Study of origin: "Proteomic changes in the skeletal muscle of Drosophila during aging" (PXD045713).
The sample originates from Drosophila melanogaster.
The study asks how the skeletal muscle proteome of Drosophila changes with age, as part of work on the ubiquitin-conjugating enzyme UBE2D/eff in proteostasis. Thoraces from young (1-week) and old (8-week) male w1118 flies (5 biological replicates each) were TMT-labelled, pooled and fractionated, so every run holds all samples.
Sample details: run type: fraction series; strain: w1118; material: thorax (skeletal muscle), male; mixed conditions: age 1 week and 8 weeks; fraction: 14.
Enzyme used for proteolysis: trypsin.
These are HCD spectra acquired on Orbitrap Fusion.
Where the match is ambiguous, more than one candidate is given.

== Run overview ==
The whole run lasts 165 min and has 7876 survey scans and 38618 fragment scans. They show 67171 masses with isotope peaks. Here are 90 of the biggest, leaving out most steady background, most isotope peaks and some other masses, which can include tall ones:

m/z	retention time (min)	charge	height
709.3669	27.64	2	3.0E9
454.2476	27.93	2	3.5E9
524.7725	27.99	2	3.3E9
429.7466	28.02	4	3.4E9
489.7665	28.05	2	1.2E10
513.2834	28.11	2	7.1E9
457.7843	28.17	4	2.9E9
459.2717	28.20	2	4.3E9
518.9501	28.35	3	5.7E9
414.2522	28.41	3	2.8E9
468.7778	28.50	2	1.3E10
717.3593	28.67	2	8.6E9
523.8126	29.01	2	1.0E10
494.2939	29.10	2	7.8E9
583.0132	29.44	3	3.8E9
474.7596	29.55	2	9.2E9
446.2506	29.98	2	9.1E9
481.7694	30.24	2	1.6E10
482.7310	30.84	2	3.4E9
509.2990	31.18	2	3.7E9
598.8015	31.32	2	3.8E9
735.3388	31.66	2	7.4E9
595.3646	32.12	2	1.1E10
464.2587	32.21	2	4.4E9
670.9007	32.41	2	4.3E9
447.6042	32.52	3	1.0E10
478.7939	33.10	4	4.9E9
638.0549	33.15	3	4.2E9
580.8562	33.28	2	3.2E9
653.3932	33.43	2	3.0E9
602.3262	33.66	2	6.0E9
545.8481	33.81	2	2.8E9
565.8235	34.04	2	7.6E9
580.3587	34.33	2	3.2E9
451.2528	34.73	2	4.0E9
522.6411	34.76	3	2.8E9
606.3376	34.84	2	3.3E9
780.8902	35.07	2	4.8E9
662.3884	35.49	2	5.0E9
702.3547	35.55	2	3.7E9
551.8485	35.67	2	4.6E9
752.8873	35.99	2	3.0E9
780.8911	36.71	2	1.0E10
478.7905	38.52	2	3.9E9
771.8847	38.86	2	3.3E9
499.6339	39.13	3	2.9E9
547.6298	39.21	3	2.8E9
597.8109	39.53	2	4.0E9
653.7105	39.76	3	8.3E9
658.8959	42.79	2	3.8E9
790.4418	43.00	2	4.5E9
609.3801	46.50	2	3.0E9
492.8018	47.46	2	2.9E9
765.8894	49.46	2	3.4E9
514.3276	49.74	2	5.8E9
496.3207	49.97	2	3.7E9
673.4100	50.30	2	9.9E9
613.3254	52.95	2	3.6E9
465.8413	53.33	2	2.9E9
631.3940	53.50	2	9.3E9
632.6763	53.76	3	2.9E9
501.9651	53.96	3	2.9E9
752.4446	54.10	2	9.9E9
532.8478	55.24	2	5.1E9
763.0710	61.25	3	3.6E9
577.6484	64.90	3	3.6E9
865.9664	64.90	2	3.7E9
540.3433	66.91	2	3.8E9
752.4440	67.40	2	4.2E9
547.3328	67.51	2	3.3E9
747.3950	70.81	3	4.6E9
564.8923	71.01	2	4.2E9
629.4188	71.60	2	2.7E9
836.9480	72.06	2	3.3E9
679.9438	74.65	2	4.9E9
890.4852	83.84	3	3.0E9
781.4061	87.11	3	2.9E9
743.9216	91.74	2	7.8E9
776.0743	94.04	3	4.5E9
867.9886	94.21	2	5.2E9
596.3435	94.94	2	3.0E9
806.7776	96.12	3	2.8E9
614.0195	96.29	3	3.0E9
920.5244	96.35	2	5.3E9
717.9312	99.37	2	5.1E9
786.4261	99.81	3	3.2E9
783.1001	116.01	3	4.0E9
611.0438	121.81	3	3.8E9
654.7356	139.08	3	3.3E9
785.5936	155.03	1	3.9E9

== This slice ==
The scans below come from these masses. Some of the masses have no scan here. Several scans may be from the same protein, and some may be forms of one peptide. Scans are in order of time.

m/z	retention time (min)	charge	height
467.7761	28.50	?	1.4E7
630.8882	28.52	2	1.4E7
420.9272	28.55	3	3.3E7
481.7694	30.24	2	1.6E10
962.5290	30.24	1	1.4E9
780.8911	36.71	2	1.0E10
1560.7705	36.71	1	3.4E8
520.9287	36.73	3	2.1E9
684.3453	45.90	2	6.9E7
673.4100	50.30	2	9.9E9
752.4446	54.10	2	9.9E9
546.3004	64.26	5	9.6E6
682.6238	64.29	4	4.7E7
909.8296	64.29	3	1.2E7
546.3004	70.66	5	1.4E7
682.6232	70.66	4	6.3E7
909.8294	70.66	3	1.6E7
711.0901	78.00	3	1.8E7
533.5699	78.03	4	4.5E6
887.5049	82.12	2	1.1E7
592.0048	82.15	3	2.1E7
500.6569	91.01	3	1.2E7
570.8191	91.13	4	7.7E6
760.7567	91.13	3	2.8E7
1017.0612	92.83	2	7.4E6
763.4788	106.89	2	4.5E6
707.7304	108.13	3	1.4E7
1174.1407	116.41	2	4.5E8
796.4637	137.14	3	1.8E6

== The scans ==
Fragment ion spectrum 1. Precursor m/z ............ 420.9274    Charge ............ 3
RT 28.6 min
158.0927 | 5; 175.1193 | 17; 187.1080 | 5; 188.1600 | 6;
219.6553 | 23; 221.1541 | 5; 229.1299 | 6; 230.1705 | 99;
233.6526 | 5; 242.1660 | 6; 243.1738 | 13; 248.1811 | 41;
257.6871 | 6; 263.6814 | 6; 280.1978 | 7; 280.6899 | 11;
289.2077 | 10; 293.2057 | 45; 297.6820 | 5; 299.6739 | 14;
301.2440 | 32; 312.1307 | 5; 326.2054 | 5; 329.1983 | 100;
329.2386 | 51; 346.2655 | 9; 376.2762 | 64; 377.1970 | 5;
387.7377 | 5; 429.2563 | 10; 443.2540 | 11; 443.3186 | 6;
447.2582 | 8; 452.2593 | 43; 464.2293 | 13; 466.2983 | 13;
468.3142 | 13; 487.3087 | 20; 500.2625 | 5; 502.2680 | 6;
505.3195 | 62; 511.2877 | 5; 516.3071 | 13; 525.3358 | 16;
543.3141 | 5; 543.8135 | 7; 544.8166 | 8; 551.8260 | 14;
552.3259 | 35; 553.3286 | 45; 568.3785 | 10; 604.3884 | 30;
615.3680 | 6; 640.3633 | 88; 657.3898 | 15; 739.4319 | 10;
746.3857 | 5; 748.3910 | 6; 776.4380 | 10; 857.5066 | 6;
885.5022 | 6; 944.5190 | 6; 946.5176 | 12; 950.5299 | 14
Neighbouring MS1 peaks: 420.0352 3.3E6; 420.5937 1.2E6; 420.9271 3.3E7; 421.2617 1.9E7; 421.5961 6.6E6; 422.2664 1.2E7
First choice: [TMT6plex]-VRGDVEK[TMT6plex]
Chance of being right: 99%
What each peak is: {"230.1705": "intact tag", "243.1738": "b2²⁺", "301.2440": "a1", "329.1983": "b4²⁺", "329.2386": "b1", "376.2762": "y1", "443.2540": "b6²⁺", "468.3142": "b2-NH3", "487.3087": "y2-H2O", "505.3195": "y2", "525.3358": "b3-NH3", "604.3884": "y3", "640.3633": "b4-NH3", "657.3898": "b4", "739.4319": "b5-NH3", "776.4380": "y5", "857.5066": "a6", "885.5022": "b6"}

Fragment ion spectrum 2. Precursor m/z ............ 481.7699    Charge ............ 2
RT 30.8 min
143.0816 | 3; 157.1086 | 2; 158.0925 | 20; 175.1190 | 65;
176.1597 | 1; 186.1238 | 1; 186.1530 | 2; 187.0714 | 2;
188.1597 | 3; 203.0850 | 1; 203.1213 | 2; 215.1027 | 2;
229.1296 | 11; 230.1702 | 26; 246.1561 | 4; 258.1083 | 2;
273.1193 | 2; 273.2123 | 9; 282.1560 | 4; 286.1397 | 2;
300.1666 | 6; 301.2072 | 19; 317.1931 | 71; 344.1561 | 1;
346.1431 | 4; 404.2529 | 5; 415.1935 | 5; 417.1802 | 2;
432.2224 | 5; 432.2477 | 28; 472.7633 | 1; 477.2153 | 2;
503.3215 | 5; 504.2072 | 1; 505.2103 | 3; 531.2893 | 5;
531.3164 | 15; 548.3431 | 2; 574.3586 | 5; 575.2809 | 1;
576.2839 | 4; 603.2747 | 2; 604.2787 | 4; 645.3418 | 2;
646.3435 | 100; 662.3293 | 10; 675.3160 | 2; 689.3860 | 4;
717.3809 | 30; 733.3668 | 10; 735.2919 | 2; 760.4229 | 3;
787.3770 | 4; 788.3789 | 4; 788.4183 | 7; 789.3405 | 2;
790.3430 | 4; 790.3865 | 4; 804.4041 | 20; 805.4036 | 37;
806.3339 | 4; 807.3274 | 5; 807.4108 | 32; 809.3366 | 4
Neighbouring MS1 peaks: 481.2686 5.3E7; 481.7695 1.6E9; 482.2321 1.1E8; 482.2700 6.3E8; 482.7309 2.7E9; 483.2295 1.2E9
First choice: [TMT6plex]-AMVDAAR
Chance of being right: 99%
What each peak is: {"143.0816": "int. AA", "157.1086": "y1-H2O", "158.0925": "y1-NH3", "175.1190": "y1", "187.0714": "int. DA", "215.1027": "int. VD", "229.1296": "y2-NH3", "230.1702": "intact tag", "246.1561": "y2", "258.1083": "int. DAA", "273.2123": "a1", "286.1397": "int. VDA", "300.1666": "y3-NH3", "301.2072": "b1", "317.1931": "y3", "346.1431": "int. MVD", "404.2529": "a2", "415.1935": "y4-NH3", "417.1802": "int. MVDA", "432.2224": "y4", "432.2477": "b2", "472.7633": "prec-H2O²⁺", "503.3215": "a3", "531.2893": "y5", "531.3164": "b3", "646.3435": "b4", "662.3293": "y6", "689.3860": "a5", "717.3809": "b5", "760.4229": "a6", "788.4183": "b6"}

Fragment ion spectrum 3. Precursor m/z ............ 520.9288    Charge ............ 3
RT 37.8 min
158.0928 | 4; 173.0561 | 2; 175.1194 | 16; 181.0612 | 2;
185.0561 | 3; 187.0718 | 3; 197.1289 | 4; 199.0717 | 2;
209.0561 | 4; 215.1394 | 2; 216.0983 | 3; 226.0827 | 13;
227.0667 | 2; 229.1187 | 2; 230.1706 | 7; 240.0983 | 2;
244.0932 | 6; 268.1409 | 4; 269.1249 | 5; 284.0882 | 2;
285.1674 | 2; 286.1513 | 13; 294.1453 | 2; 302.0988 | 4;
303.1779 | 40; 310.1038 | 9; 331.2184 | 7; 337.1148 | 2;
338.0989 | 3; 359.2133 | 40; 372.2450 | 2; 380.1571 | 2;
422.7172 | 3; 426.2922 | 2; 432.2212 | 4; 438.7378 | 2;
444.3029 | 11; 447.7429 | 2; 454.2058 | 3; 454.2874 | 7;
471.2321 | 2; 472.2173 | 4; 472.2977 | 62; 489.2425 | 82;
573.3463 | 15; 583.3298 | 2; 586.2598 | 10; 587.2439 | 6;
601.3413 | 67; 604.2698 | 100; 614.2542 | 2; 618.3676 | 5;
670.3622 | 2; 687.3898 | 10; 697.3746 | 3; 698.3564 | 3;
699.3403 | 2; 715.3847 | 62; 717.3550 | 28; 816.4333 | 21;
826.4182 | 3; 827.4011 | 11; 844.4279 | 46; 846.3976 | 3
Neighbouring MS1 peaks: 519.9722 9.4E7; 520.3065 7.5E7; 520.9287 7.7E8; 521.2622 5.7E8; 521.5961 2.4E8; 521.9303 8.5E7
First choice: [TMT6plex]-ELENELDGEQR
Chance of being right: 99%
What each peak is: {"158.0928": "y1-NH3", "173.0561": "int. DG", "175.1194": "y1", "187.0718": "int. GE", "216.0983": "int. EN-CO", "226.0827": "int. EN-H2O", "229.1187": "int. LD", "230.1706": "intact tag", "244.0932": "int. EN", "284.0882": "int. DGE-H2O", "285.1674": "y2-H2O", "286.1513": "y2-NH3", "302.0988": "int. DGE", "303.1779": "y2", "331.2184": "a1", "359.2133": "b1", "432.2212": "y3", "444.3029": "a2", "454.2874": "b2-H2O", "471.2321": "y4-H2O", "472.2173": "y4-NH3", "472.2977": "b2", "489.2425": "y4", "573.3463": "a3", "583.3298": "b3-H2O", "586.2598": "y5-H2O", "587.2439": "y5-NH3", "601.3413": "b3", "604.2698": "y5", "687.3898": "a4", "697.3746": "b4-H2O", "698.3564": "b4-NH3", "699.3403": "y6-H2O", "715.3847": "b4", "717.3550": "y6", "816.4333": "a5", "826.4182": "b5-H2O", "827.4011": "b5-NH3", "844.4279": "b5", "846.3976": "y7"}

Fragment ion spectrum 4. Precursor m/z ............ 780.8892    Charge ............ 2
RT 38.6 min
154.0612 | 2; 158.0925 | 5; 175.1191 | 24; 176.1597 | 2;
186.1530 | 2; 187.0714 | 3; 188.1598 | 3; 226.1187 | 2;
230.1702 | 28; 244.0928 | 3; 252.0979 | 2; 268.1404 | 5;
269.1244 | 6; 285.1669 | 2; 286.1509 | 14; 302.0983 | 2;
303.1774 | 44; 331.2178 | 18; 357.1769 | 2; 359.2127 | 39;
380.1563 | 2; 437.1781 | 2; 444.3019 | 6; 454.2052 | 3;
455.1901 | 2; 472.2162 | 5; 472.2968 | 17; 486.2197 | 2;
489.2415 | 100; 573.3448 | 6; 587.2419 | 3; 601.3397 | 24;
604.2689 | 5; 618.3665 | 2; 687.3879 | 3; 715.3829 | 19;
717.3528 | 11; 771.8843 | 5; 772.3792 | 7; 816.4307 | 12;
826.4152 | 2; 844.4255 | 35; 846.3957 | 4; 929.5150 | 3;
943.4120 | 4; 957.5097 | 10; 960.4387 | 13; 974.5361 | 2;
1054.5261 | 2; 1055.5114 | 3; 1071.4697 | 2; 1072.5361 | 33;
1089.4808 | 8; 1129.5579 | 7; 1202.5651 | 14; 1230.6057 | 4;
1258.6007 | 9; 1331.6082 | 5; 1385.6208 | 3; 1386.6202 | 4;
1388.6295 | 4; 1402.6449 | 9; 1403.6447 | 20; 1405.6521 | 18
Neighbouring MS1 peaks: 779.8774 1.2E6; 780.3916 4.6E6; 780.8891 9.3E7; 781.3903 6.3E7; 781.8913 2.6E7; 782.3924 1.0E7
The same neutral mass as scan 3, at another charge. Recurring here: that scan's b4, b5, y1, y2, y4, y5, y6 and y7.
First choice: [TMT6plex]-ELENELDGEQR
Chance of being right: 99%
What each peak is: {"158.0925": "y1-NH3", "175.1191": "y1", "187.0714": "int. GE", "230.1702": "intact tag", "244.0928": "int. EN", "285.1669": "y2-H2O", "286.1509": "y2-NH3", "302.0983": "int. DGE", "303.1774": "y2", "331.2178": "a1", "357.1769": "int. LEN", "359.2127": "b1", "444.3019": "a2", "472.2162": "y4-NH3", "472.2968": "b2", "486.2197": "int. LENE", "489.2415": "y4", "573.3448": "a3", "587.2419": "y5-NH3", "601.3397": "b3", "604.2689": "y5", "687.3879": "a4", "715.3829": "b4", "717.3528": "y6", "771.8843": "prec-H2O²⁺", "772.3792": "prec-NH3²⁺", "816.4307": "a5", "826.4152": "b5-H2O", "844.4255": "b5", "846.3957": "y7", "929.5150": "a6", "943.4120": "y8-NH3", "957.5097": "b6", "960.4387": "y8", "1054.5261": "b7-H2O", "1055.5114": "b7-NH3", "1071.4697": "y9-H2O", "1072.5361": "b7", "1089.4808": "y9", "1129.5579": "b8", "1202.5651": "y10", "1230.6057": "a9", "1258.6007": "b9"}

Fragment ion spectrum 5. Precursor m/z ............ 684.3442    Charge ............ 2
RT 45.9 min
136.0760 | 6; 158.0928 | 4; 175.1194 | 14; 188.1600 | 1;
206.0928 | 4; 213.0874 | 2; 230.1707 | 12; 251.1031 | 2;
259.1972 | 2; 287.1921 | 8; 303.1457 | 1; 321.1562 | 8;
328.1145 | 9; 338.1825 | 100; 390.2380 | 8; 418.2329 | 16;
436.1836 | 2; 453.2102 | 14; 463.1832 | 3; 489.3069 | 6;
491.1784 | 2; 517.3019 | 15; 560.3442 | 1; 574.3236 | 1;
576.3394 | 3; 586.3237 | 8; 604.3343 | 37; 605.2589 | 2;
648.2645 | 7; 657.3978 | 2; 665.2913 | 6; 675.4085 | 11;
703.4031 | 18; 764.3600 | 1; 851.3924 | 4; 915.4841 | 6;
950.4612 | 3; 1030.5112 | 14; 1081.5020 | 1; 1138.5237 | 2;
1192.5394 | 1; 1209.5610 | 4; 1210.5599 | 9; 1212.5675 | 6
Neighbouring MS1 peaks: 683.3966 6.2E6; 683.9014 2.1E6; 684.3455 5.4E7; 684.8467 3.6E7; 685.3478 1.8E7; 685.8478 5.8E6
First choice: [TMT6plex]-GMVSVPDDYR
Chance of being right: 99%
What each peak is: {"136.0760": "immonium Y", "158.0928": "y1-NH3", "175.1194": "y1", "213.0874": "int. PD", "230.1707": "intact tag", "259.1972": "a1", "287.1921": "b1", "321.1562": "y2-NH3", "328.1145": "int. PDD", "338.1825": "y2", "390.2380": "a2", "418.2329": "b2", "436.1836": "y3-NH3", "453.2102": "y3", "489.3069": "a3", "491.1784": "int. PDDY", "517.3019": "b3", "576.3394": "a4", "586.3237": "b4-H2O", "604.3343": "b4", "648.2645": "y5-NH3", "665.2913": "y5", "675.4085": "a5", "703.4031": "b5", "764.3600": "y6", "851.3924": "y7", "915.4841": "b7", "950.4612": "y8", "1030.5112": "b8", "1081.5020": "y9"}

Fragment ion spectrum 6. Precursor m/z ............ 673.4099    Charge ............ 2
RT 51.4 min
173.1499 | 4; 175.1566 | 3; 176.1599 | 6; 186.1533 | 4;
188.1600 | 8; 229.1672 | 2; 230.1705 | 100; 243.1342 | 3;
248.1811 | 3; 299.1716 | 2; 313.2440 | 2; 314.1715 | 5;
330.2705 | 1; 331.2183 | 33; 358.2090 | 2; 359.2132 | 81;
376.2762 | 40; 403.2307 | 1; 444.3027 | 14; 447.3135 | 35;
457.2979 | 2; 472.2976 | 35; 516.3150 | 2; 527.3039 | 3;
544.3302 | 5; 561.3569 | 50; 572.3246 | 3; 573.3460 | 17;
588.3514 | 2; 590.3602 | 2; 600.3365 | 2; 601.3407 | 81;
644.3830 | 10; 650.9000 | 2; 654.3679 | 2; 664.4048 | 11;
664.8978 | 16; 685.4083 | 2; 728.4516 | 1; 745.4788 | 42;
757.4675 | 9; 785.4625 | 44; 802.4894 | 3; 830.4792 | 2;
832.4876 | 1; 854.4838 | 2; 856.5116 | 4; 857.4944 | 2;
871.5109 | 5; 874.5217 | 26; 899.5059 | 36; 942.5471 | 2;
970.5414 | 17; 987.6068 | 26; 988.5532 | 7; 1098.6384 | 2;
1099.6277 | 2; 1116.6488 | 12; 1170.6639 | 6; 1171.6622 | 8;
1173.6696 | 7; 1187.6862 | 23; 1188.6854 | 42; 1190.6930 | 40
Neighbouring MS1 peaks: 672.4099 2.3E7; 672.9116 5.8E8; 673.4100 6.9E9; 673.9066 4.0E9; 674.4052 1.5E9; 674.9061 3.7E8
First choice: [TMT6plex]-ELEALNAK[TMT6plex]
Chance of being right: 99%
What each peak is: {"230.1705": "intact tag", "243.1342": "int. LE", "299.1716": "int. ALN", "314.1715": "int. LEA", "331.2183": "a1", "359.2132": "b1", "376.2762": "y1", "444.3027": "a2", "447.3135": "y2", "472.2976": "b2", "544.3302": "y3-NH3", "561.3569": "y3", "573.3460": "a3", "601.3407": "b3", "654.3679": "b4-H2O", "664.4048": "prec-H2O²⁺", "664.8978": "prec-NH3²⁺", "728.4516": "y5-NH3", "745.4788": "y5", "757.4675": "a5", "785.4625": "b5", "856.5116": "y6-H2O", "857.4944": "y6-NH3", "871.5109": "a6", "874.5217": "y6", "899.5059": "b6", "942.5471": "a7", "970.5414": "b7", "987.6068": "y7"}

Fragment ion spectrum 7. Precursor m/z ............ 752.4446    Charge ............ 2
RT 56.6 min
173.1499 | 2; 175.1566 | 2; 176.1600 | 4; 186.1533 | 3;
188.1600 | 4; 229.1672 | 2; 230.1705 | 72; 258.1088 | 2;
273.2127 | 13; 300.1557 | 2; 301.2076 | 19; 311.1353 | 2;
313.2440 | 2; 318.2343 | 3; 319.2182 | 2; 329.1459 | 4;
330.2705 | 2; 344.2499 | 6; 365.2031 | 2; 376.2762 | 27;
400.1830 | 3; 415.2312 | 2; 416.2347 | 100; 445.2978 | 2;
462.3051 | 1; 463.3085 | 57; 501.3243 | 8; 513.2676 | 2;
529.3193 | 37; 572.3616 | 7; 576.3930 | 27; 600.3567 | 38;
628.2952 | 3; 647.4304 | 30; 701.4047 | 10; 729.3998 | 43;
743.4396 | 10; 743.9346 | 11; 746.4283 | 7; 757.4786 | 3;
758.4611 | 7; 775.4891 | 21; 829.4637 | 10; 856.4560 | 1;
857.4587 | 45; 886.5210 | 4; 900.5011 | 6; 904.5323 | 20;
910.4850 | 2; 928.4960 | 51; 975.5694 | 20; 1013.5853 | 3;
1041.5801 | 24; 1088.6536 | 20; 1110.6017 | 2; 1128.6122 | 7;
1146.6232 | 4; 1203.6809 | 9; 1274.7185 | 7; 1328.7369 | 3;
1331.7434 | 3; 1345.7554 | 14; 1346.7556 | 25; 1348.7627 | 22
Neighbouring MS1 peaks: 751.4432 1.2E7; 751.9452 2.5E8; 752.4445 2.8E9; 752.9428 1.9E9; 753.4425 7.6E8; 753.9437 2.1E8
First choice: [TMT6plex]-ADLAEQAISK[TMT6plex]
Chance of being right: 99%
What each peak is: {"230.1705": "intact tag", "258.1088": "int. EQ", "273.2127": "a1", "300.1557": "int. DLA", "301.2076": "b1", "311.1353": "int. AEQ-H2O", "329.1459": "int. AEQ", "376.2762": "y1", "400.1830": "int. AEQA", "416.2347": "b2", "445.2978": "y2-H2O", "463.3085": "y2", "501.3243": "a3", "529.3193": "b3", "572.3616": "a4", "576.3930": "y3", "600.3567": "b4", "647.4304": "y4", "701.4047": "a5", "729.3998": "b5", "743.4396": "prec-H2O²⁺", "743.9346": "prec-NH3²⁺", "757.4786": "y5-H2O", "758.4611": "y5-NH3", "775.4891": "y5", "829.4637": "a6", "857.4587": "b6", "886.5210": "y6-H2O", "900.5011": "a7", "904.5323": "y6", "910.4850": "b7-H2O", "928.4960": "b7", "975.5694": "y7", "1013.5853": "a8", "1041.5801": "b8", "1088.6536": "y8", "1110.6017": "b9-H2O", "1128.6122": "b9", "1203.6809": "y9"}

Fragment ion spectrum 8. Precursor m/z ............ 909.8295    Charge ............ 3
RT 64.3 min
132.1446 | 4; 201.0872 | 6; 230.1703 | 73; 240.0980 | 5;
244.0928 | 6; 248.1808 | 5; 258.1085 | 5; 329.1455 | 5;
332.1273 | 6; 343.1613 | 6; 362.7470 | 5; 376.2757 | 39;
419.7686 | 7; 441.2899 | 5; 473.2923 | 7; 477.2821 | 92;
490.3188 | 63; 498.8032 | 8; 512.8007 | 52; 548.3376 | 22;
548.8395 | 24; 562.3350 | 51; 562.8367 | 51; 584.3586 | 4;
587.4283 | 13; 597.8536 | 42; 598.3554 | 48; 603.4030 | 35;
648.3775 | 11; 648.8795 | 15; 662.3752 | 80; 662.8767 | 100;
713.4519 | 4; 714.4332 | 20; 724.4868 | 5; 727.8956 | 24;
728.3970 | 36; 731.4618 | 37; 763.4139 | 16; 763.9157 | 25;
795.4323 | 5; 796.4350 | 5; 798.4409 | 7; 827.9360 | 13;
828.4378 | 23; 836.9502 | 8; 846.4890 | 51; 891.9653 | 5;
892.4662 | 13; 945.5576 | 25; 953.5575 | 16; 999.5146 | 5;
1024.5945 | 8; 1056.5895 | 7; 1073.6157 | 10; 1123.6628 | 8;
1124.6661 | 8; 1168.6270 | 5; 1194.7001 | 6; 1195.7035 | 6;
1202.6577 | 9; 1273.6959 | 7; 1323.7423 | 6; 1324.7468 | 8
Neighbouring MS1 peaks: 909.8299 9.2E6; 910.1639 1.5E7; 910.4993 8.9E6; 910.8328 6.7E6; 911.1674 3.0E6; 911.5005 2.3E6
First choice: [TMT6plex]-K[TMT6plex]HNDAVAEMAEQVDQLNK[TMT6plex]
Chance of being right: 99%
What each peak is: {"201.0872": "int. AE", "230.1703": "intact tag", "240.0980": "int. EQ-H2O", "244.0928": "int. DQ", "258.1085": "int. EQ", "329.1455": "int. AEQ", "332.1273": "int. AEM", "343.1613": "int. QVD", "362.7470": "b2²⁺", "376.2757": "y1", "419.7686": "b3²⁺", "473.2923": "y2-NH3", "477.2821": "b4²⁺", "490.3188": "y2", "512.8007": "b5²⁺", "562.3350": "b6²⁺", "562.8367": "b6²⁺+i", "587.4283": "b1", "597.8536": "b7²⁺", "598.3554": "b7²⁺+i", "603.4030": "y3", "662.3752": "b8²⁺", "662.8767": "b8²⁺+i", "713.4519": "y4-H2O", "714.4332": "y4-NH3", "724.4868": "b2", "727.8956": "b9²⁺", "728.3970": "b9²⁺+i", "731.4618": "y4", "763.4139": "b10²⁺", "763.9157": "b10²⁺+i", "827.9360": "b11²⁺", "828.4378": "b11²⁺+i", "846.4890": "y5", "891.9653": "b12²⁺", "945.5576": "y6", "953.5575": "b4", "1024.5945": "b5", "1056.5895": "y7-NH3", "1073.6157": "y7", "1123.6628": "b6", "1124.6661": "b6+i", "1194.7001": "b7", "1195.7035": "b7+i", "1202.6577": "y8", "1273.6959": "y9", "1323.7423": "b8", "1324.7468": "b8+i"}

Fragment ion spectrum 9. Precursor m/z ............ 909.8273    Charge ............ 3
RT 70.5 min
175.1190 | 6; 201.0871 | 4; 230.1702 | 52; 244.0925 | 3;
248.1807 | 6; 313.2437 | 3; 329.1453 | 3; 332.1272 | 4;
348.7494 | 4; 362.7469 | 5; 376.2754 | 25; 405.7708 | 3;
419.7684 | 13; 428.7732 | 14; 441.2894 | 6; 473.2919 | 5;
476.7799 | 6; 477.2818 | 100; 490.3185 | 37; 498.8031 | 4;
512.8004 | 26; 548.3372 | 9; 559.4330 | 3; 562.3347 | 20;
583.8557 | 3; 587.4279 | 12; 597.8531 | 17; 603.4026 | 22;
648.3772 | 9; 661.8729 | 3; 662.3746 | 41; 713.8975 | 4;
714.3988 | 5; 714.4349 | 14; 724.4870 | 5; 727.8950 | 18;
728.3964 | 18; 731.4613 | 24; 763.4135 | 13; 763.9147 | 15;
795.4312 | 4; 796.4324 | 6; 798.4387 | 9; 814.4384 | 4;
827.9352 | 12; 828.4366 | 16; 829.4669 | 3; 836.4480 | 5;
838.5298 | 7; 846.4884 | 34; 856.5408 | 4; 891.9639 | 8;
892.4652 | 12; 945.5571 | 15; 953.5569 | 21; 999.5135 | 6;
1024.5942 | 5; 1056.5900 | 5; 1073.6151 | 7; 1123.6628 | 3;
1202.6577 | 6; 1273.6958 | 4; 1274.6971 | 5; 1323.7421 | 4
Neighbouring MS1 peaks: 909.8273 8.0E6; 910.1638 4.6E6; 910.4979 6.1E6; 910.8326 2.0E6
The same precursor as scan 8, but 6 min later. Shared peaks include scan 8's y2, y3, y4, y5, y6, y7, y8 and y9.
First choice: [TMT6plex]-K[TMT6plex]HNDAVAEMAEQVDQLNK[TMT6plex]
Chance of being right: 99%
What each peak is: {"201.0871": "int. AE", "230.1702": "intact tag", "244.0925": "int. DQ", "329.1453": "int. AEQ", "332.1272": "int. AEM", "362.7469": "b2²⁺", "376.2754": "y1", "419.7684": "b3²⁺", "473.2919": "y2-NH3", "477.2818": "b4²⁺", "490.3185": "y2", "512.8004": "b5²⁺", "559.4330": "a1", "562.3347": "b6²⁺", "587.4279": "b1", "597.8531": "b7²⁺", "603.4026": "y3", "662.3746": "b8²⁺", "714.4349": "y4-NH3", "724.4870": "b2", "727.8950": "b9²⁺", "728.3964": "b9²⁺+i", "731.4613": "y4", "763.4135": "b10²⁺", "763.9147": "b10²⁺+i", "827.9352": "b11²⁺", "828.4366": "b11²⁺+i", "829.4669": "y5-NH3", "838.5298": "b3", "846.4884": "y5", "891.9639": "b12²⁺", "892.4652": "b12²⁺+i", "945.5571": "y6", "953.5569": "b4", "1024.5942": "b5", "1056.5900": "y7-NH3", "1073.6151": "y7", "1123.6628": "b6", "1202.6577": "y8", "1273.6958": "y9", "1274.6971": "y9+i", "1323.7421": "b8"}

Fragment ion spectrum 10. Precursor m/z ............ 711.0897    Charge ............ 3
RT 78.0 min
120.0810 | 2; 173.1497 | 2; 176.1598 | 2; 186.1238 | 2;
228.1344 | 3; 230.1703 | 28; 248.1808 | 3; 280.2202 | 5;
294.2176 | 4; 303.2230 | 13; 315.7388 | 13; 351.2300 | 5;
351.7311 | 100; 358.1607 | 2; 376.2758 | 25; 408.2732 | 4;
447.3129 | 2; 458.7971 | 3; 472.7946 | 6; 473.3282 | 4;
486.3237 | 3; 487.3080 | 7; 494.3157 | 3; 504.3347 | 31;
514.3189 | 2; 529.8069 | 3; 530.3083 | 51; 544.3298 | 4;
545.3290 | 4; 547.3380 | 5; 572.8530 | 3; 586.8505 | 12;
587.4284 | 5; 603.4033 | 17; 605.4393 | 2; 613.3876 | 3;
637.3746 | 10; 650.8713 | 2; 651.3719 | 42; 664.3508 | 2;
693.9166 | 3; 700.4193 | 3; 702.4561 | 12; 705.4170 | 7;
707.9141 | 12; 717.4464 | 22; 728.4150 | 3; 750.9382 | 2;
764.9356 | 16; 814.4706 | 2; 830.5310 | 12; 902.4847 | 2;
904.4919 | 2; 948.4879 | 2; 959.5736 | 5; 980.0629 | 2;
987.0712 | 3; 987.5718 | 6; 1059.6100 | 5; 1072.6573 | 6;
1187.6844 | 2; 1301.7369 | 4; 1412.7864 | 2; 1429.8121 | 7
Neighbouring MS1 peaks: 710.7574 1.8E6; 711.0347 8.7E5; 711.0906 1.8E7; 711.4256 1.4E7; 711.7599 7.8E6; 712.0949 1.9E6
First choice: [TMT6plex]-K[TMT6plex]DIEDLELNVQK[TMT6plex]
Chance of being right: 99%
What each peak is: {"228.1344": "int. LN", "230.1703": "intact tag", "294.2176": "b1²⁺", "351.7311": "b2²⁺", "358.1607": "int. DIE", "376.2758": "y1", "408.2732": "b3²⁺", "472.7946": "b4²⁺", "486.3237": "y2-H2O", "487.3080": "y2-NH3", "504.3347": "y2", "530.3083": "b5²⁺", "586.8505": "b6²⁺", "587.4284": "b1", "603.4033": "y3", "651.3719": "b7²⁺", "700.4193": "y4-NH3", "702.4561": "b2", "705.4170": "prec-NH3³⁺", "707.9141": "b8²⁺", "717.4464": "y4", "764.9356": "b9²⁺", "814.4706": "b10²⁺", "830.5310": "y5", "959.5736": "y6", "1059.6100": "b5", "1072.6573": "y7", "1187.6844": "y8", "1301.7369": "b7", "1412.7864": "y10-NH3", "1429.8121": "y10"}

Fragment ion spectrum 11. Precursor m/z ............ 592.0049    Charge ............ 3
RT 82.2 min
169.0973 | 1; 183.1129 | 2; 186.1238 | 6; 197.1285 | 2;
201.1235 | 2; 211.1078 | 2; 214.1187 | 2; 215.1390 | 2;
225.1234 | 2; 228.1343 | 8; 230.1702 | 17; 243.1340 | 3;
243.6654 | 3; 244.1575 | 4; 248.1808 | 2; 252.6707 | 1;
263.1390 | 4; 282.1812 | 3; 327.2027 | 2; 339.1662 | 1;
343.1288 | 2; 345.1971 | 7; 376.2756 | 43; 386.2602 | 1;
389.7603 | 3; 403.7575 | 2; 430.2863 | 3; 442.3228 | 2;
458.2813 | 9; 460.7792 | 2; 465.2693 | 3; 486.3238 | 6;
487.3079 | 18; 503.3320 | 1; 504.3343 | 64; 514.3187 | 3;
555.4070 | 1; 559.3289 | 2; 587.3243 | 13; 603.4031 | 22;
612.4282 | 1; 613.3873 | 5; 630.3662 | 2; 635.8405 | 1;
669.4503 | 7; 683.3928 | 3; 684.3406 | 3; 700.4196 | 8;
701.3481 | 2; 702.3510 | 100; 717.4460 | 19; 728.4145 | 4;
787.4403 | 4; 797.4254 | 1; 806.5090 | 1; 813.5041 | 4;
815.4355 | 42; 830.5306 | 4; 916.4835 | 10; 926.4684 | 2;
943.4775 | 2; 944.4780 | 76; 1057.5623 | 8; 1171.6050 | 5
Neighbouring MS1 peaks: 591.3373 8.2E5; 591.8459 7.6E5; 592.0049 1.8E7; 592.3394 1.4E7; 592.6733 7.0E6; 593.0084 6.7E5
Relative to scan 10, the neutral mass is about 357.25 Da lighter. Recurring here: scan 10's y1, y2, y3, y4 and y5. Shifted by that mass: scan 10's b2 to 345.1971 (b1 here), b5 to 702.3510 (b4 here), b7 to 944.4780 (b6 here).
First choice: [TMT6plex]-DIEDLELNVQK[TMT6plex]
Chance of being right: 99%
What each peak is: {"186.1238": "int. NV-CO", "214.1187": "int. NV", "215.1390": "int. IE-CO", "225.1234": "int. IE-H2O", "228.1343": "int. LN", "230.1702": "intact tag", "243.1340": "int. IE", "244.1575": "y2-NH3²⁺", "252.6707": "y2²⁺", "327.2027": "int. LNV", "345.1971": "b1", "376.2756": "y1", "430.2863": "a2", "458.2813": "b2", "486.3238": "y2-H2O", "487.3079": "y2-NH3", "504.3343": "y2", "559.3289": "a3", "587.3243": "b3", "603.4031": "y3", "684.3406": "b4-H2O", "700.4196": "y4-NH3", "702.3510": "b4", "717.4460": "y4", "787.4403": "a5", "797.4254": "b5-H2O", "813.5041": "y5-NH3", "815.4355": "b5", "830.5306": "y5", "916.4835": "a6", "926.4684": "b6-H2O", "944.4780": "b6", "1057.5623": "b7", "1171.6050": "b8"}

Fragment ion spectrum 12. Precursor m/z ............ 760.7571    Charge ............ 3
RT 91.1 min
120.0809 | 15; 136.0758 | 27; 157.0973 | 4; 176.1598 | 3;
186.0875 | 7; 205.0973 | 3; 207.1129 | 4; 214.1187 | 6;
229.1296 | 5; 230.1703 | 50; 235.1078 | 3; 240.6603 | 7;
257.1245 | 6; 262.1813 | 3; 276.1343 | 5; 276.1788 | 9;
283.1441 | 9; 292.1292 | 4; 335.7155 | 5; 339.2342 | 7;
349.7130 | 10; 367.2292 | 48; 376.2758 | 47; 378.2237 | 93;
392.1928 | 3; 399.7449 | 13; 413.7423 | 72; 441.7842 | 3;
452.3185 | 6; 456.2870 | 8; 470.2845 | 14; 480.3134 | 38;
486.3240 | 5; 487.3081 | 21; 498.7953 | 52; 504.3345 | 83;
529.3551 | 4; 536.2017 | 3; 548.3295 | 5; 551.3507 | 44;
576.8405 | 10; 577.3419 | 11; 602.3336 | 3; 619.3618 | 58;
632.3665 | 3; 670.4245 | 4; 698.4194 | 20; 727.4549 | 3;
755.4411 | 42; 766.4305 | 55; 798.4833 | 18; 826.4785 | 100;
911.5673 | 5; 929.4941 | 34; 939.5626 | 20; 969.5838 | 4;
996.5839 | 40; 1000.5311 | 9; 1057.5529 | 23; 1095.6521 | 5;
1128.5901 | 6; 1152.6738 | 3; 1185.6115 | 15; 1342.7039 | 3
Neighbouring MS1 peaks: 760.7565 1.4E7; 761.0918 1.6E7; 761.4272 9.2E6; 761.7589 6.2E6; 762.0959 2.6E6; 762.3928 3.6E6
First choice: [TMT6plex]-HIAFGAIGVGAGAYFDQK[TMT6plex]
Chance of being right: 99%
What each peak is: {"120.0809": "immonium F", "136.0758": "immonium Y", "157.0973": "int. GV", "186.0875": "int. GAG", "205.0973": "int. FG", "207.1129": "int. AY-CO", "214.1187": "int. GVG", "230.1703": "intact tag", "235.1078": "int. AY", "240.6603": "b2²⁺", "257.1245": "int. GAGA", "276.1343": "int. AFG", "276.1788": "b3²⁺", "292.1292": "int. GAY", "339.2342": "a1", "349.7130": "b4²⁺", "367.2292": "b1", "376.2758": "y1", "378.2237": "b5²⁺", "413.7423": "b6²⁺", "452.3185": "a2", "470.2845": "b7²⁺", "480.3134": "b2", "486.3240": "y2-H2O", "487.3081": "y2-NH3", "498.7953": "b8²⁺", "504.3345": "y2", "548.3295": "b9²⁺", "551.3507": "b3", "576.8405": "b10²⁺", "577.3419": "b10²⁺+i", "602.3336": "y3-NH3", "619.3618": "y3", "670.4245": "a4", "698.4194": "b4", "755.4411": "b5", "766.4305": "y4", "798.4833": "a6", "826.4785": "b6", "911.5673": "a7", "929.4941": "y5", "939.5626": "b7", "996.5839": "b8", "1000.5311": "y6", "1057.5529": "y7", "1095.6521": "b9", "1128.5901": "y8", "1152.6738": "b10", "1185.6115": "y9"}

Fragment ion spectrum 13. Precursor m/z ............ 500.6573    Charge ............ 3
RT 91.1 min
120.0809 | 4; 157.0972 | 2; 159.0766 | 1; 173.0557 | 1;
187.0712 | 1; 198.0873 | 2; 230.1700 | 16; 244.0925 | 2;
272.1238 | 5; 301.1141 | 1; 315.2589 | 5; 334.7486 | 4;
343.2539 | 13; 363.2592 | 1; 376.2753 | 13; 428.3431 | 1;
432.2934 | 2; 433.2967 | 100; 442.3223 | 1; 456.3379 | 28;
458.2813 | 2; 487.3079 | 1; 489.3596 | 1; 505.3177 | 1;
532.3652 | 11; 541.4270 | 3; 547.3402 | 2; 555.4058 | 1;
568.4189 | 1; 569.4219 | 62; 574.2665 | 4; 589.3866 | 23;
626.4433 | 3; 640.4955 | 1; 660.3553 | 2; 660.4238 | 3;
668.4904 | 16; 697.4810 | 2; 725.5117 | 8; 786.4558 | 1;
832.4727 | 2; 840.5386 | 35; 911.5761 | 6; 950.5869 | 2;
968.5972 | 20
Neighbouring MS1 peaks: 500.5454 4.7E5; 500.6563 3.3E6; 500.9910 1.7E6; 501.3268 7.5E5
First choice: [TMT6plex]-ILLVGDAGVGK[TMT6plex]
Chance of being right: 99%
What each peak is: {"157.0972": "int. VG", "159.0766": "int. DA-CO", "173.0557": "int. GD", "187.0712": "int. DA", "230.1700": "intact tag", "244.0925": "int. GDA", "272.1238": "int. VGD", "301.1141": "int. GDAG", "315.2589": "a1", "343.2539": "b1", "376.2753": "y1", "428.3431": "a2", "433.2967": "y2", "456.3379": "b2", "532.3652": "y3", "541.4270": "a3", "569.4219": "b3", "589.3866": "y4", "640.4955": "a4", "660.4238": "y5", "668.4904": "b4", "725.5117": "b5", "832.4727": "y7", "840.5386": "b6", "911.5761": "b7", "950.5869": "b8-H2O", "968.5972": "b8"}

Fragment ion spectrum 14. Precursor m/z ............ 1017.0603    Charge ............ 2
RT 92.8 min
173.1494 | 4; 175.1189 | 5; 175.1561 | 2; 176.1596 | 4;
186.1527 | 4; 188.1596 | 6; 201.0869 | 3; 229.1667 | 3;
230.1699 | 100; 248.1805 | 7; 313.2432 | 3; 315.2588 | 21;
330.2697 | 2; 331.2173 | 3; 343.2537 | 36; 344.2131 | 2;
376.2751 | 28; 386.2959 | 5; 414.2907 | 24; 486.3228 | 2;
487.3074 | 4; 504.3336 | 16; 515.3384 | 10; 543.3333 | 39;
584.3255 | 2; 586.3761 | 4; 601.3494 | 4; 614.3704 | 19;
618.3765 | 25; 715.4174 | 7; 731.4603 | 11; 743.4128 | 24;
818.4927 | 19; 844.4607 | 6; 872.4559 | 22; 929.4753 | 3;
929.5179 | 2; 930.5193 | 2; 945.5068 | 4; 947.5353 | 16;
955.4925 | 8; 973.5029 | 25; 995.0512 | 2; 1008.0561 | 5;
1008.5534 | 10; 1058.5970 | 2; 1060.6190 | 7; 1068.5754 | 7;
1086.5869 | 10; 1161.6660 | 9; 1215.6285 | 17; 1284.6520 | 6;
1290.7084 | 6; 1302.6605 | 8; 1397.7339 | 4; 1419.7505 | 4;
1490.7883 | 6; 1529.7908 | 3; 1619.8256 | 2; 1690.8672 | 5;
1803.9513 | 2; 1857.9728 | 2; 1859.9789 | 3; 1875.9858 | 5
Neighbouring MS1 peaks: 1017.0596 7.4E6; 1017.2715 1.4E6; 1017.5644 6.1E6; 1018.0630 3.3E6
First choice: [TMT6plex]-LAEAEETIESLNQK[TMT6plex]
Chance of being right: 99%
What each peak is: {"201.0869": "int. AE", "230.1699": "intact tag", "315.2588": "a1", "343.2537": "b1", "376.2751": "y1", "386.2959": "a2", "414.2907": "b2", "486.3228": "y2-H2O", "487.3074": "y2-NH3", "504.3336": "y2", "515.3384": "a3", "543.3333": "b3", "586.3761": "a4", "601.3494": "y3-NH3", "614.3704": "b4", "618.3765": "y3", "715.4174": "a5", "731.4603": "y4", "743.4128": "b5", "818.4927": "y5", "844.4607": "a6", "872.4559": "b6", "929.5179": "y6-H2O", "930.5193": "y6-H2O+i", "945.5068": "a7", "947.5353": "y6", "955.4925": "b7-H2O", "973.5029": "b7", "1008.0561": "prec-H2O²⁺", "1008.5534": "prec-NH3²⁺", "1058.5970": "a8", "1060.6190": "y7", "1068.5754": "b8-H2O", "1086.5869": "b8", "1161.6660": "y8", "1215.6285": "b9", "1284.6520": "b10-H2O", "1290.7084": "y9", "1302.6605": "b10", "1397.7339": "b11-H2O", "1419.7505": "y10", "1490.7883": "y11", "1529.7908": "b12", "1619.8256": "y12", "1690.8672": "y13"}

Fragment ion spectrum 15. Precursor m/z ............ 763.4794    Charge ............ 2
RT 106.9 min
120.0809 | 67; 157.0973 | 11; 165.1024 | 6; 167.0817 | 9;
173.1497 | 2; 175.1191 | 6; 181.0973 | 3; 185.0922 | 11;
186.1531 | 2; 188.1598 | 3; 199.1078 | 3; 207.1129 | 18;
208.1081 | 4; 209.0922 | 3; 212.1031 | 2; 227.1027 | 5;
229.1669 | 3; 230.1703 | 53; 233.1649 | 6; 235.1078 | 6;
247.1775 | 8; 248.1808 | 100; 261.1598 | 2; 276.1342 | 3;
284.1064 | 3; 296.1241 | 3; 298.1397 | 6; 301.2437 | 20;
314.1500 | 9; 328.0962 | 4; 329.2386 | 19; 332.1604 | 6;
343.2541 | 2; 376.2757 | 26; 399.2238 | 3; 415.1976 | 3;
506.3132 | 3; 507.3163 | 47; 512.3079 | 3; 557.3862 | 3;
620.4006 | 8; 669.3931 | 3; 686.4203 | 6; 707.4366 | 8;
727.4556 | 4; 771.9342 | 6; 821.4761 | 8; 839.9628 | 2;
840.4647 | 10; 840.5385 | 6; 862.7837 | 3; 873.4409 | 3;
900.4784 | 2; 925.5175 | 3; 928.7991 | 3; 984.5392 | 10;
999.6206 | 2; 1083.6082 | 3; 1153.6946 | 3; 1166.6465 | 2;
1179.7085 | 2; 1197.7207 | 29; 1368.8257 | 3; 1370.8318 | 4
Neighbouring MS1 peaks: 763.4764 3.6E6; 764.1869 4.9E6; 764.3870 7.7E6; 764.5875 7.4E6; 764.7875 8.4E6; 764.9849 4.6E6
First choice: [TMT6plex]-VPTSLIPTTLVR
Chance of being right: 90%
What each peak is: {"175.1191": "y1", "230.1703": "intact tag", "301.2437": "a1", "329.2386": "b1", "669.3931": "y6-NH3", "686.4203": "y6", "727.4556": "b5", "840.5385": "b6", "999.6206": "y9", "1179.7085": "y11-H2O", "1197.7207": "y11"}

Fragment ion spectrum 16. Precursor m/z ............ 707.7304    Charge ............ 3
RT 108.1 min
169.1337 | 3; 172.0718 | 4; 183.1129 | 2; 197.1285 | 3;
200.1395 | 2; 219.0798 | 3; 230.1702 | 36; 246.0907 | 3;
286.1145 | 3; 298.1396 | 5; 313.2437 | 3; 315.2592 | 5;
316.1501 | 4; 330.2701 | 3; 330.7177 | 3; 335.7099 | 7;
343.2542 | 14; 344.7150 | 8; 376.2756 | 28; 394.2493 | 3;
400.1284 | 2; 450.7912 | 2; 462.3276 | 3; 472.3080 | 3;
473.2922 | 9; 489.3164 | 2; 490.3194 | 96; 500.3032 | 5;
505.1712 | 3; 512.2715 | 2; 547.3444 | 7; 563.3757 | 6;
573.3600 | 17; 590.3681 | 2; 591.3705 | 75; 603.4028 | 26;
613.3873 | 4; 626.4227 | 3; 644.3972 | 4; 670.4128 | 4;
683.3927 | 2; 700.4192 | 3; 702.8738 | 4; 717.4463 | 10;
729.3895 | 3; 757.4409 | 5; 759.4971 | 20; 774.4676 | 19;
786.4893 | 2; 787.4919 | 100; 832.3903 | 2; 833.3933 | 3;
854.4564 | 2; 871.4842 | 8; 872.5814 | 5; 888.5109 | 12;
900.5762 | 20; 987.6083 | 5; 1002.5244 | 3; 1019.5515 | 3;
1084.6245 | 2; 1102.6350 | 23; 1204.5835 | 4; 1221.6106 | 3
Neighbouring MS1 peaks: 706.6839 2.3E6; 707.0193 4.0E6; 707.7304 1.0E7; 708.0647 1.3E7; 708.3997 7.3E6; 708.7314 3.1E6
First choice: [TMT6plex]-LFTPVISDMNGNINK[TMT6plex]
Chance of being right: 99%
What each peak is: {"169.1337": "int. PV-CO", "172.0718": "int. NG", "197.1285": "int. PV", "230.1702": "intact tag", "246.0907": "int. MN", "286.1145": "int. NGN", "298.1396": "int. ISD-H2O", "315.2592": "a1", "316.1501": "int. ISD", "343.2542": "b1", "376.2756": "y1", "462.3276": "a2", "472.3080": "b2-H2O", "473.2922": "y2-NH3", "490.3194": "b2", "512.2715": "int. PVISD", "563.3757": "a3", "573.3600": "b3-H2O", "591.3705": "b3", "603.4028": "y3", "670.4128": "b4-H2O", "700.4192": "y4-NH3", "717.4463": "y4", "757.4409": "y5-NH3", "759.4971": "a5", "774.4676": "y5", "787.4919": "b5", "871.4842": "y6-NH3", "872.5814": "a6", "888.5109": "y6", "900.5762": "b6", "987.6083": "b7", "1002.5244": "y7-NH3", "1019.5515": "y7", "1084.6245": "b8-H2O", "1102.6350": "b8", "1204.5835": "y9-NH3", "1221.6106": "y9"}

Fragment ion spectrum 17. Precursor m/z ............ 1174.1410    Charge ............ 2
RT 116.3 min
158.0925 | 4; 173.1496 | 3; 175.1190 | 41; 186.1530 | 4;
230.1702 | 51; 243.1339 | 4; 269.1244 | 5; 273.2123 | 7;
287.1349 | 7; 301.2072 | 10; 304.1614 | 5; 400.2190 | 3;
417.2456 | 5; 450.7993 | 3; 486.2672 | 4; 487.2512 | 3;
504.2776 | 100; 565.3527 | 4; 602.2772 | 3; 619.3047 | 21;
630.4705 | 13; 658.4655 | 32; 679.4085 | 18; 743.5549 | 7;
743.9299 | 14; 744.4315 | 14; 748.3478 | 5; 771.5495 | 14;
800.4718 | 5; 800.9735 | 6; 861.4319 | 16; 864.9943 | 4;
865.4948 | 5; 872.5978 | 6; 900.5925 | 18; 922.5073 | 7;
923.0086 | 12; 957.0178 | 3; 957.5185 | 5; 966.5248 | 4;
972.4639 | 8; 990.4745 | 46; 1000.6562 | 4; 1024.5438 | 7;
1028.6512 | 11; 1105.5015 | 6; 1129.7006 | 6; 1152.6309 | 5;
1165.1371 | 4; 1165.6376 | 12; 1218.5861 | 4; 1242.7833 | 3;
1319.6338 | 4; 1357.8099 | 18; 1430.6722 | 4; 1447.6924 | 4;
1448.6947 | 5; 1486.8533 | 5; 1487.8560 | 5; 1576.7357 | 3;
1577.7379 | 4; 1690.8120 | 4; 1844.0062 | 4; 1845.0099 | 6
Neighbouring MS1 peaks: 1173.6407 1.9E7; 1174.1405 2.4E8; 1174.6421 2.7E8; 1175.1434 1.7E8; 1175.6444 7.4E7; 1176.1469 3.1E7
First choice: [TMT6plex]-AK[TMT6plex]LEQTLDELEDSLER
Chance of being right: 99%
What each peak is: {"158.0925": "y1-NH3", "175.1190": "y1", "230.1702": "intact tag", "243.1339": "int. LE", "273.2123": "a1", "287.1349": "y2-NH3", "301.2072": "b1", "304.1614": "y2", "400.2190": "y3-NH3", "417.2456": "y3", "486.2672": "y4-H2O", "487.2512": "y4-NH3", "504.2776": "y4", "602.2772": "y5-NH3", "619.3047": "y5", "630.4705": "a2", "658.4655": "b2", "679.4085": "b8²⁺", "743.5549": "a3", "743.9299": "b9²⁺", "744.4315": "b9²⁺+i", "748.3478": "y6", "771.5495": "b3", "800.4718": "b10²⁺", "800.9735": "b10²⁺+i", "861.4319": "y7", "864.9943": "b11²⁺", "865.4948": "b11²⁺+i", "872.5978": "a4", "900.5925": "b4", "922.5073": "b12²⁺", "923.0086": "b12²⁺+i", "957.0178": "b13-H2O²⁺", "957.5185": "b13-NH3²⁺", "972.4639": "y8-H2O", "990.4745": "y8", "1000.6562": "a5", "1028.6512": "b5", "1105.5015": "y9", "1129.7006": "b6", "1165.1371": "prec-H2O²⁺", "1165.6376": "prec-NH3²⁺", "1218.5861": "y10", "1242.7833": "b7", "1319.6338": "y11", "1357.8099": "b8", "1430.6722": "y12-NH3", "1447.6924": "y12", "1448.6947": "y12+i", "1486.8533": "b9", "1487.8560": "b9+i", "1576.7357": "y13", "1577.7379": "y13+i", "1844.0062": "b12", "1845.0099": "b12+i"}

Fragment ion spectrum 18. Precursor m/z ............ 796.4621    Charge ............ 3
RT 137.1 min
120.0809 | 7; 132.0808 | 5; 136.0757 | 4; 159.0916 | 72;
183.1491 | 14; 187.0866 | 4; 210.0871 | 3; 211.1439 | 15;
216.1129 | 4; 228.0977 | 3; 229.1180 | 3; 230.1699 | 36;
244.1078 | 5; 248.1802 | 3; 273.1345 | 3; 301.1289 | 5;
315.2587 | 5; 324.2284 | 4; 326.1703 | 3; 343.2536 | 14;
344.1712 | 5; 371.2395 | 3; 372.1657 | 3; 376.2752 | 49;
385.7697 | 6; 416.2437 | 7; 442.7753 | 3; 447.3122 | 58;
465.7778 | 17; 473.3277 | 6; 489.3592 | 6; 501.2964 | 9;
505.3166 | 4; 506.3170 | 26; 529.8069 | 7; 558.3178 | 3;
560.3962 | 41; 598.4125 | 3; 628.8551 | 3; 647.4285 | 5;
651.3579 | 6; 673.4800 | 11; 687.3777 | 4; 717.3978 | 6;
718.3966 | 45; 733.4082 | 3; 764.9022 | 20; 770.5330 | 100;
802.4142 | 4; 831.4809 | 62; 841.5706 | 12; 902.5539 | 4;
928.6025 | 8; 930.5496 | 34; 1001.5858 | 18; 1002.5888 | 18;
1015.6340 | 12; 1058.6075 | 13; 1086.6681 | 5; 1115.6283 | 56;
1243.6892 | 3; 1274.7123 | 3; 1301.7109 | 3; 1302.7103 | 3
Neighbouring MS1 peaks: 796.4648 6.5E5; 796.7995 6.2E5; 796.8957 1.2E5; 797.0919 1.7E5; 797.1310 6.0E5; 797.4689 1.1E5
First choice: [TMT6plex]-LYPDLVAGGWASSAPLLAK[TMT6plex]
Chance of being right: 99%
What each peak is: {"136.0757": "immonium Y", "159.0916": "immonium W", "183.1491": "int. PL-CO", "211.1439": "int. PL", "216.1129": "int. GW-CO", "229.1180": "int. DL", "230.1699": "intact tag", "244.1078": "int. GW", "301.1289": "int. GGW", "315.2587": "a1", "324.2284": "int. PLL", "326.1703": "int. PDL", "343.2536": "b1", "372.1657": "int. AGGW", "376.2752": "y1", "385.7697": "y5²⁺", "447.3122": "y2", "506.3170": "b2", "560.3962": "y3", "673.4800": "y4", "718.3966": "b4", "770.5330": "y5", "831.4809": "b5", "841.5706": "y6", "902.5539": "a6", "928.6025": "y7", "930.5496": "b6", "1001.5858": "b7", "1002.5888": "b7+i", "1015.6340": "y8", "1058.6075": "b8", "1086.6681": "y9", "1115.6283": "b9", "1301.7109": "b10", "1302.7103": "b10+i"}

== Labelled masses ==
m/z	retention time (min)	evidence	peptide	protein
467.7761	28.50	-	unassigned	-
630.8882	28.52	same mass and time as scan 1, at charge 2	[TMT6plex]-VRGDVEK[TMT6plex]	Mhc
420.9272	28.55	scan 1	[TMT6plex]-VRGDVEK[TMT6plex]	Mhc
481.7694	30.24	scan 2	[TMT6plex]-AMVDAAR	Mhc
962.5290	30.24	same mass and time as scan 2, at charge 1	[TMT6plex]-AMVDAAR	Mhc
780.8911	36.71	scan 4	[TMT6plex]-ELENELDGEQR	Mhc
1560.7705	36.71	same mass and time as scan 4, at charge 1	[TMT6plex]-ELENELDGEQR	Mhc
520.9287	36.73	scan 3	[TMT6plex]-ELENELDGEQR	Mhc
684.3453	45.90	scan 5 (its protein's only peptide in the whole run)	[TMT6plex]-GMVSVPDDYR	Inx3 (rests on one peptide)
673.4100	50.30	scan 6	[TMT6plex]-ELEALNAK[TMT6plex]	Mhc
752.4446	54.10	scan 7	[TMT6plex]-ADLAEQAISK[TMT6plex]	Mhc
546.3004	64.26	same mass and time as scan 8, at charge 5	[TMT6plex]-K[TMT6plex]HNDAVAEMAEQVDQLNK[TMT6plex]	Mhc
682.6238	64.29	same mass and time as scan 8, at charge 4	[TMT6plex]-K[TMT6plex]HNDAVAEMAEQVDQLNK[TMT6plex]	Mhc
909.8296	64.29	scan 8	[TMT6plex]-K[TMT6plex]HNDAVAEMAEQVDQLNK[TMT6plex]	Mhc
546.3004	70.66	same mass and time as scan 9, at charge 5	[TMT6plex]-K[TMT6plex]HNDAVAEMAEQVDQLNK[TMT6plex]	Mhc
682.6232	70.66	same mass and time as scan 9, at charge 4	[TMT6plex]-K[TMT6plex]HNDAVAEMAEQVDQLNK[TMT6plex]	Mhc
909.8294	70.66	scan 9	[TMT6plex]-K[TMT6plex]HNDAVAEMAEQVDQLNK[TMT6plex]	Mhc
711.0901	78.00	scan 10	[TMT6plex]-K[TMT6plex]DIEDLELNVQK[TMT6plex]	Mhc
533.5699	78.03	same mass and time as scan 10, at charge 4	[TMT6plex]-K[TMT6plex]DIEDLELNVQK[TMT6plex]	Mhc
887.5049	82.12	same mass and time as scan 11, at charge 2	[TMT6plex]-DIEDLELNVQK[TMT6plex]	Mhc
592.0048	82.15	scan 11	[TMT6plex]-DIEDLELNVQK[TMT6plex]	Mhc
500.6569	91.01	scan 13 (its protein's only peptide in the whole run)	[TMT6plex]-ILLVGDAGVGK[TMT6plex]	Miro (rests on one peptide)
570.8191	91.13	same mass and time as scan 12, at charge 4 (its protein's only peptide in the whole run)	[TMT6plex]-HIAFGAIGVGAGAYFDQK[TMT6plex]	ND-B14.5B (rests on one peptide)
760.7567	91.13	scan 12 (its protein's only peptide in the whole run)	[TMT6plex]-HIAFGAIGVGAGAYFDQK[TMT6plex]	ND-B14.5B (rests on one peptide)
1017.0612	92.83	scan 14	[TMT6plex]-LAEAEETIESLNQK[TMT6plex]	Mhc
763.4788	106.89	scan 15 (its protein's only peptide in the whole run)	[TMT6plex]-VPTSLIPTTLVR	Rnp4F (rests on one peptide)
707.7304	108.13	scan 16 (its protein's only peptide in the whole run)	[TMT6plex]-LFTPVISDMNGNINK[TMT6plex]	RH52220p (Q9VXV1) (rests on one peptide)
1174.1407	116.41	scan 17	[TMT6plex]-AK[TMT6plex]LEQTLDELEDSLER	Mhc
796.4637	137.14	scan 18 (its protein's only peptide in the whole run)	[TMT6plex]-LYPDLVAGGWASSAPLLAK[TMT6plex]	RE36938p (Q8SXS7) (rests on one peptide)

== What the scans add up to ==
- Scans 1, 2, 3, 4, 6, 7, 8, 9, 10, 11, 14 and 17: 10 peptides of Myosin heavy chain, muscle (Mhc, P05661). These scans cover residues 871-878, 951-962, 1024-1039, 1043-1049, 1194-1211, 1396-1409, 1757-1763, 1820-1830 and 1909-1918 of its 1962 residues.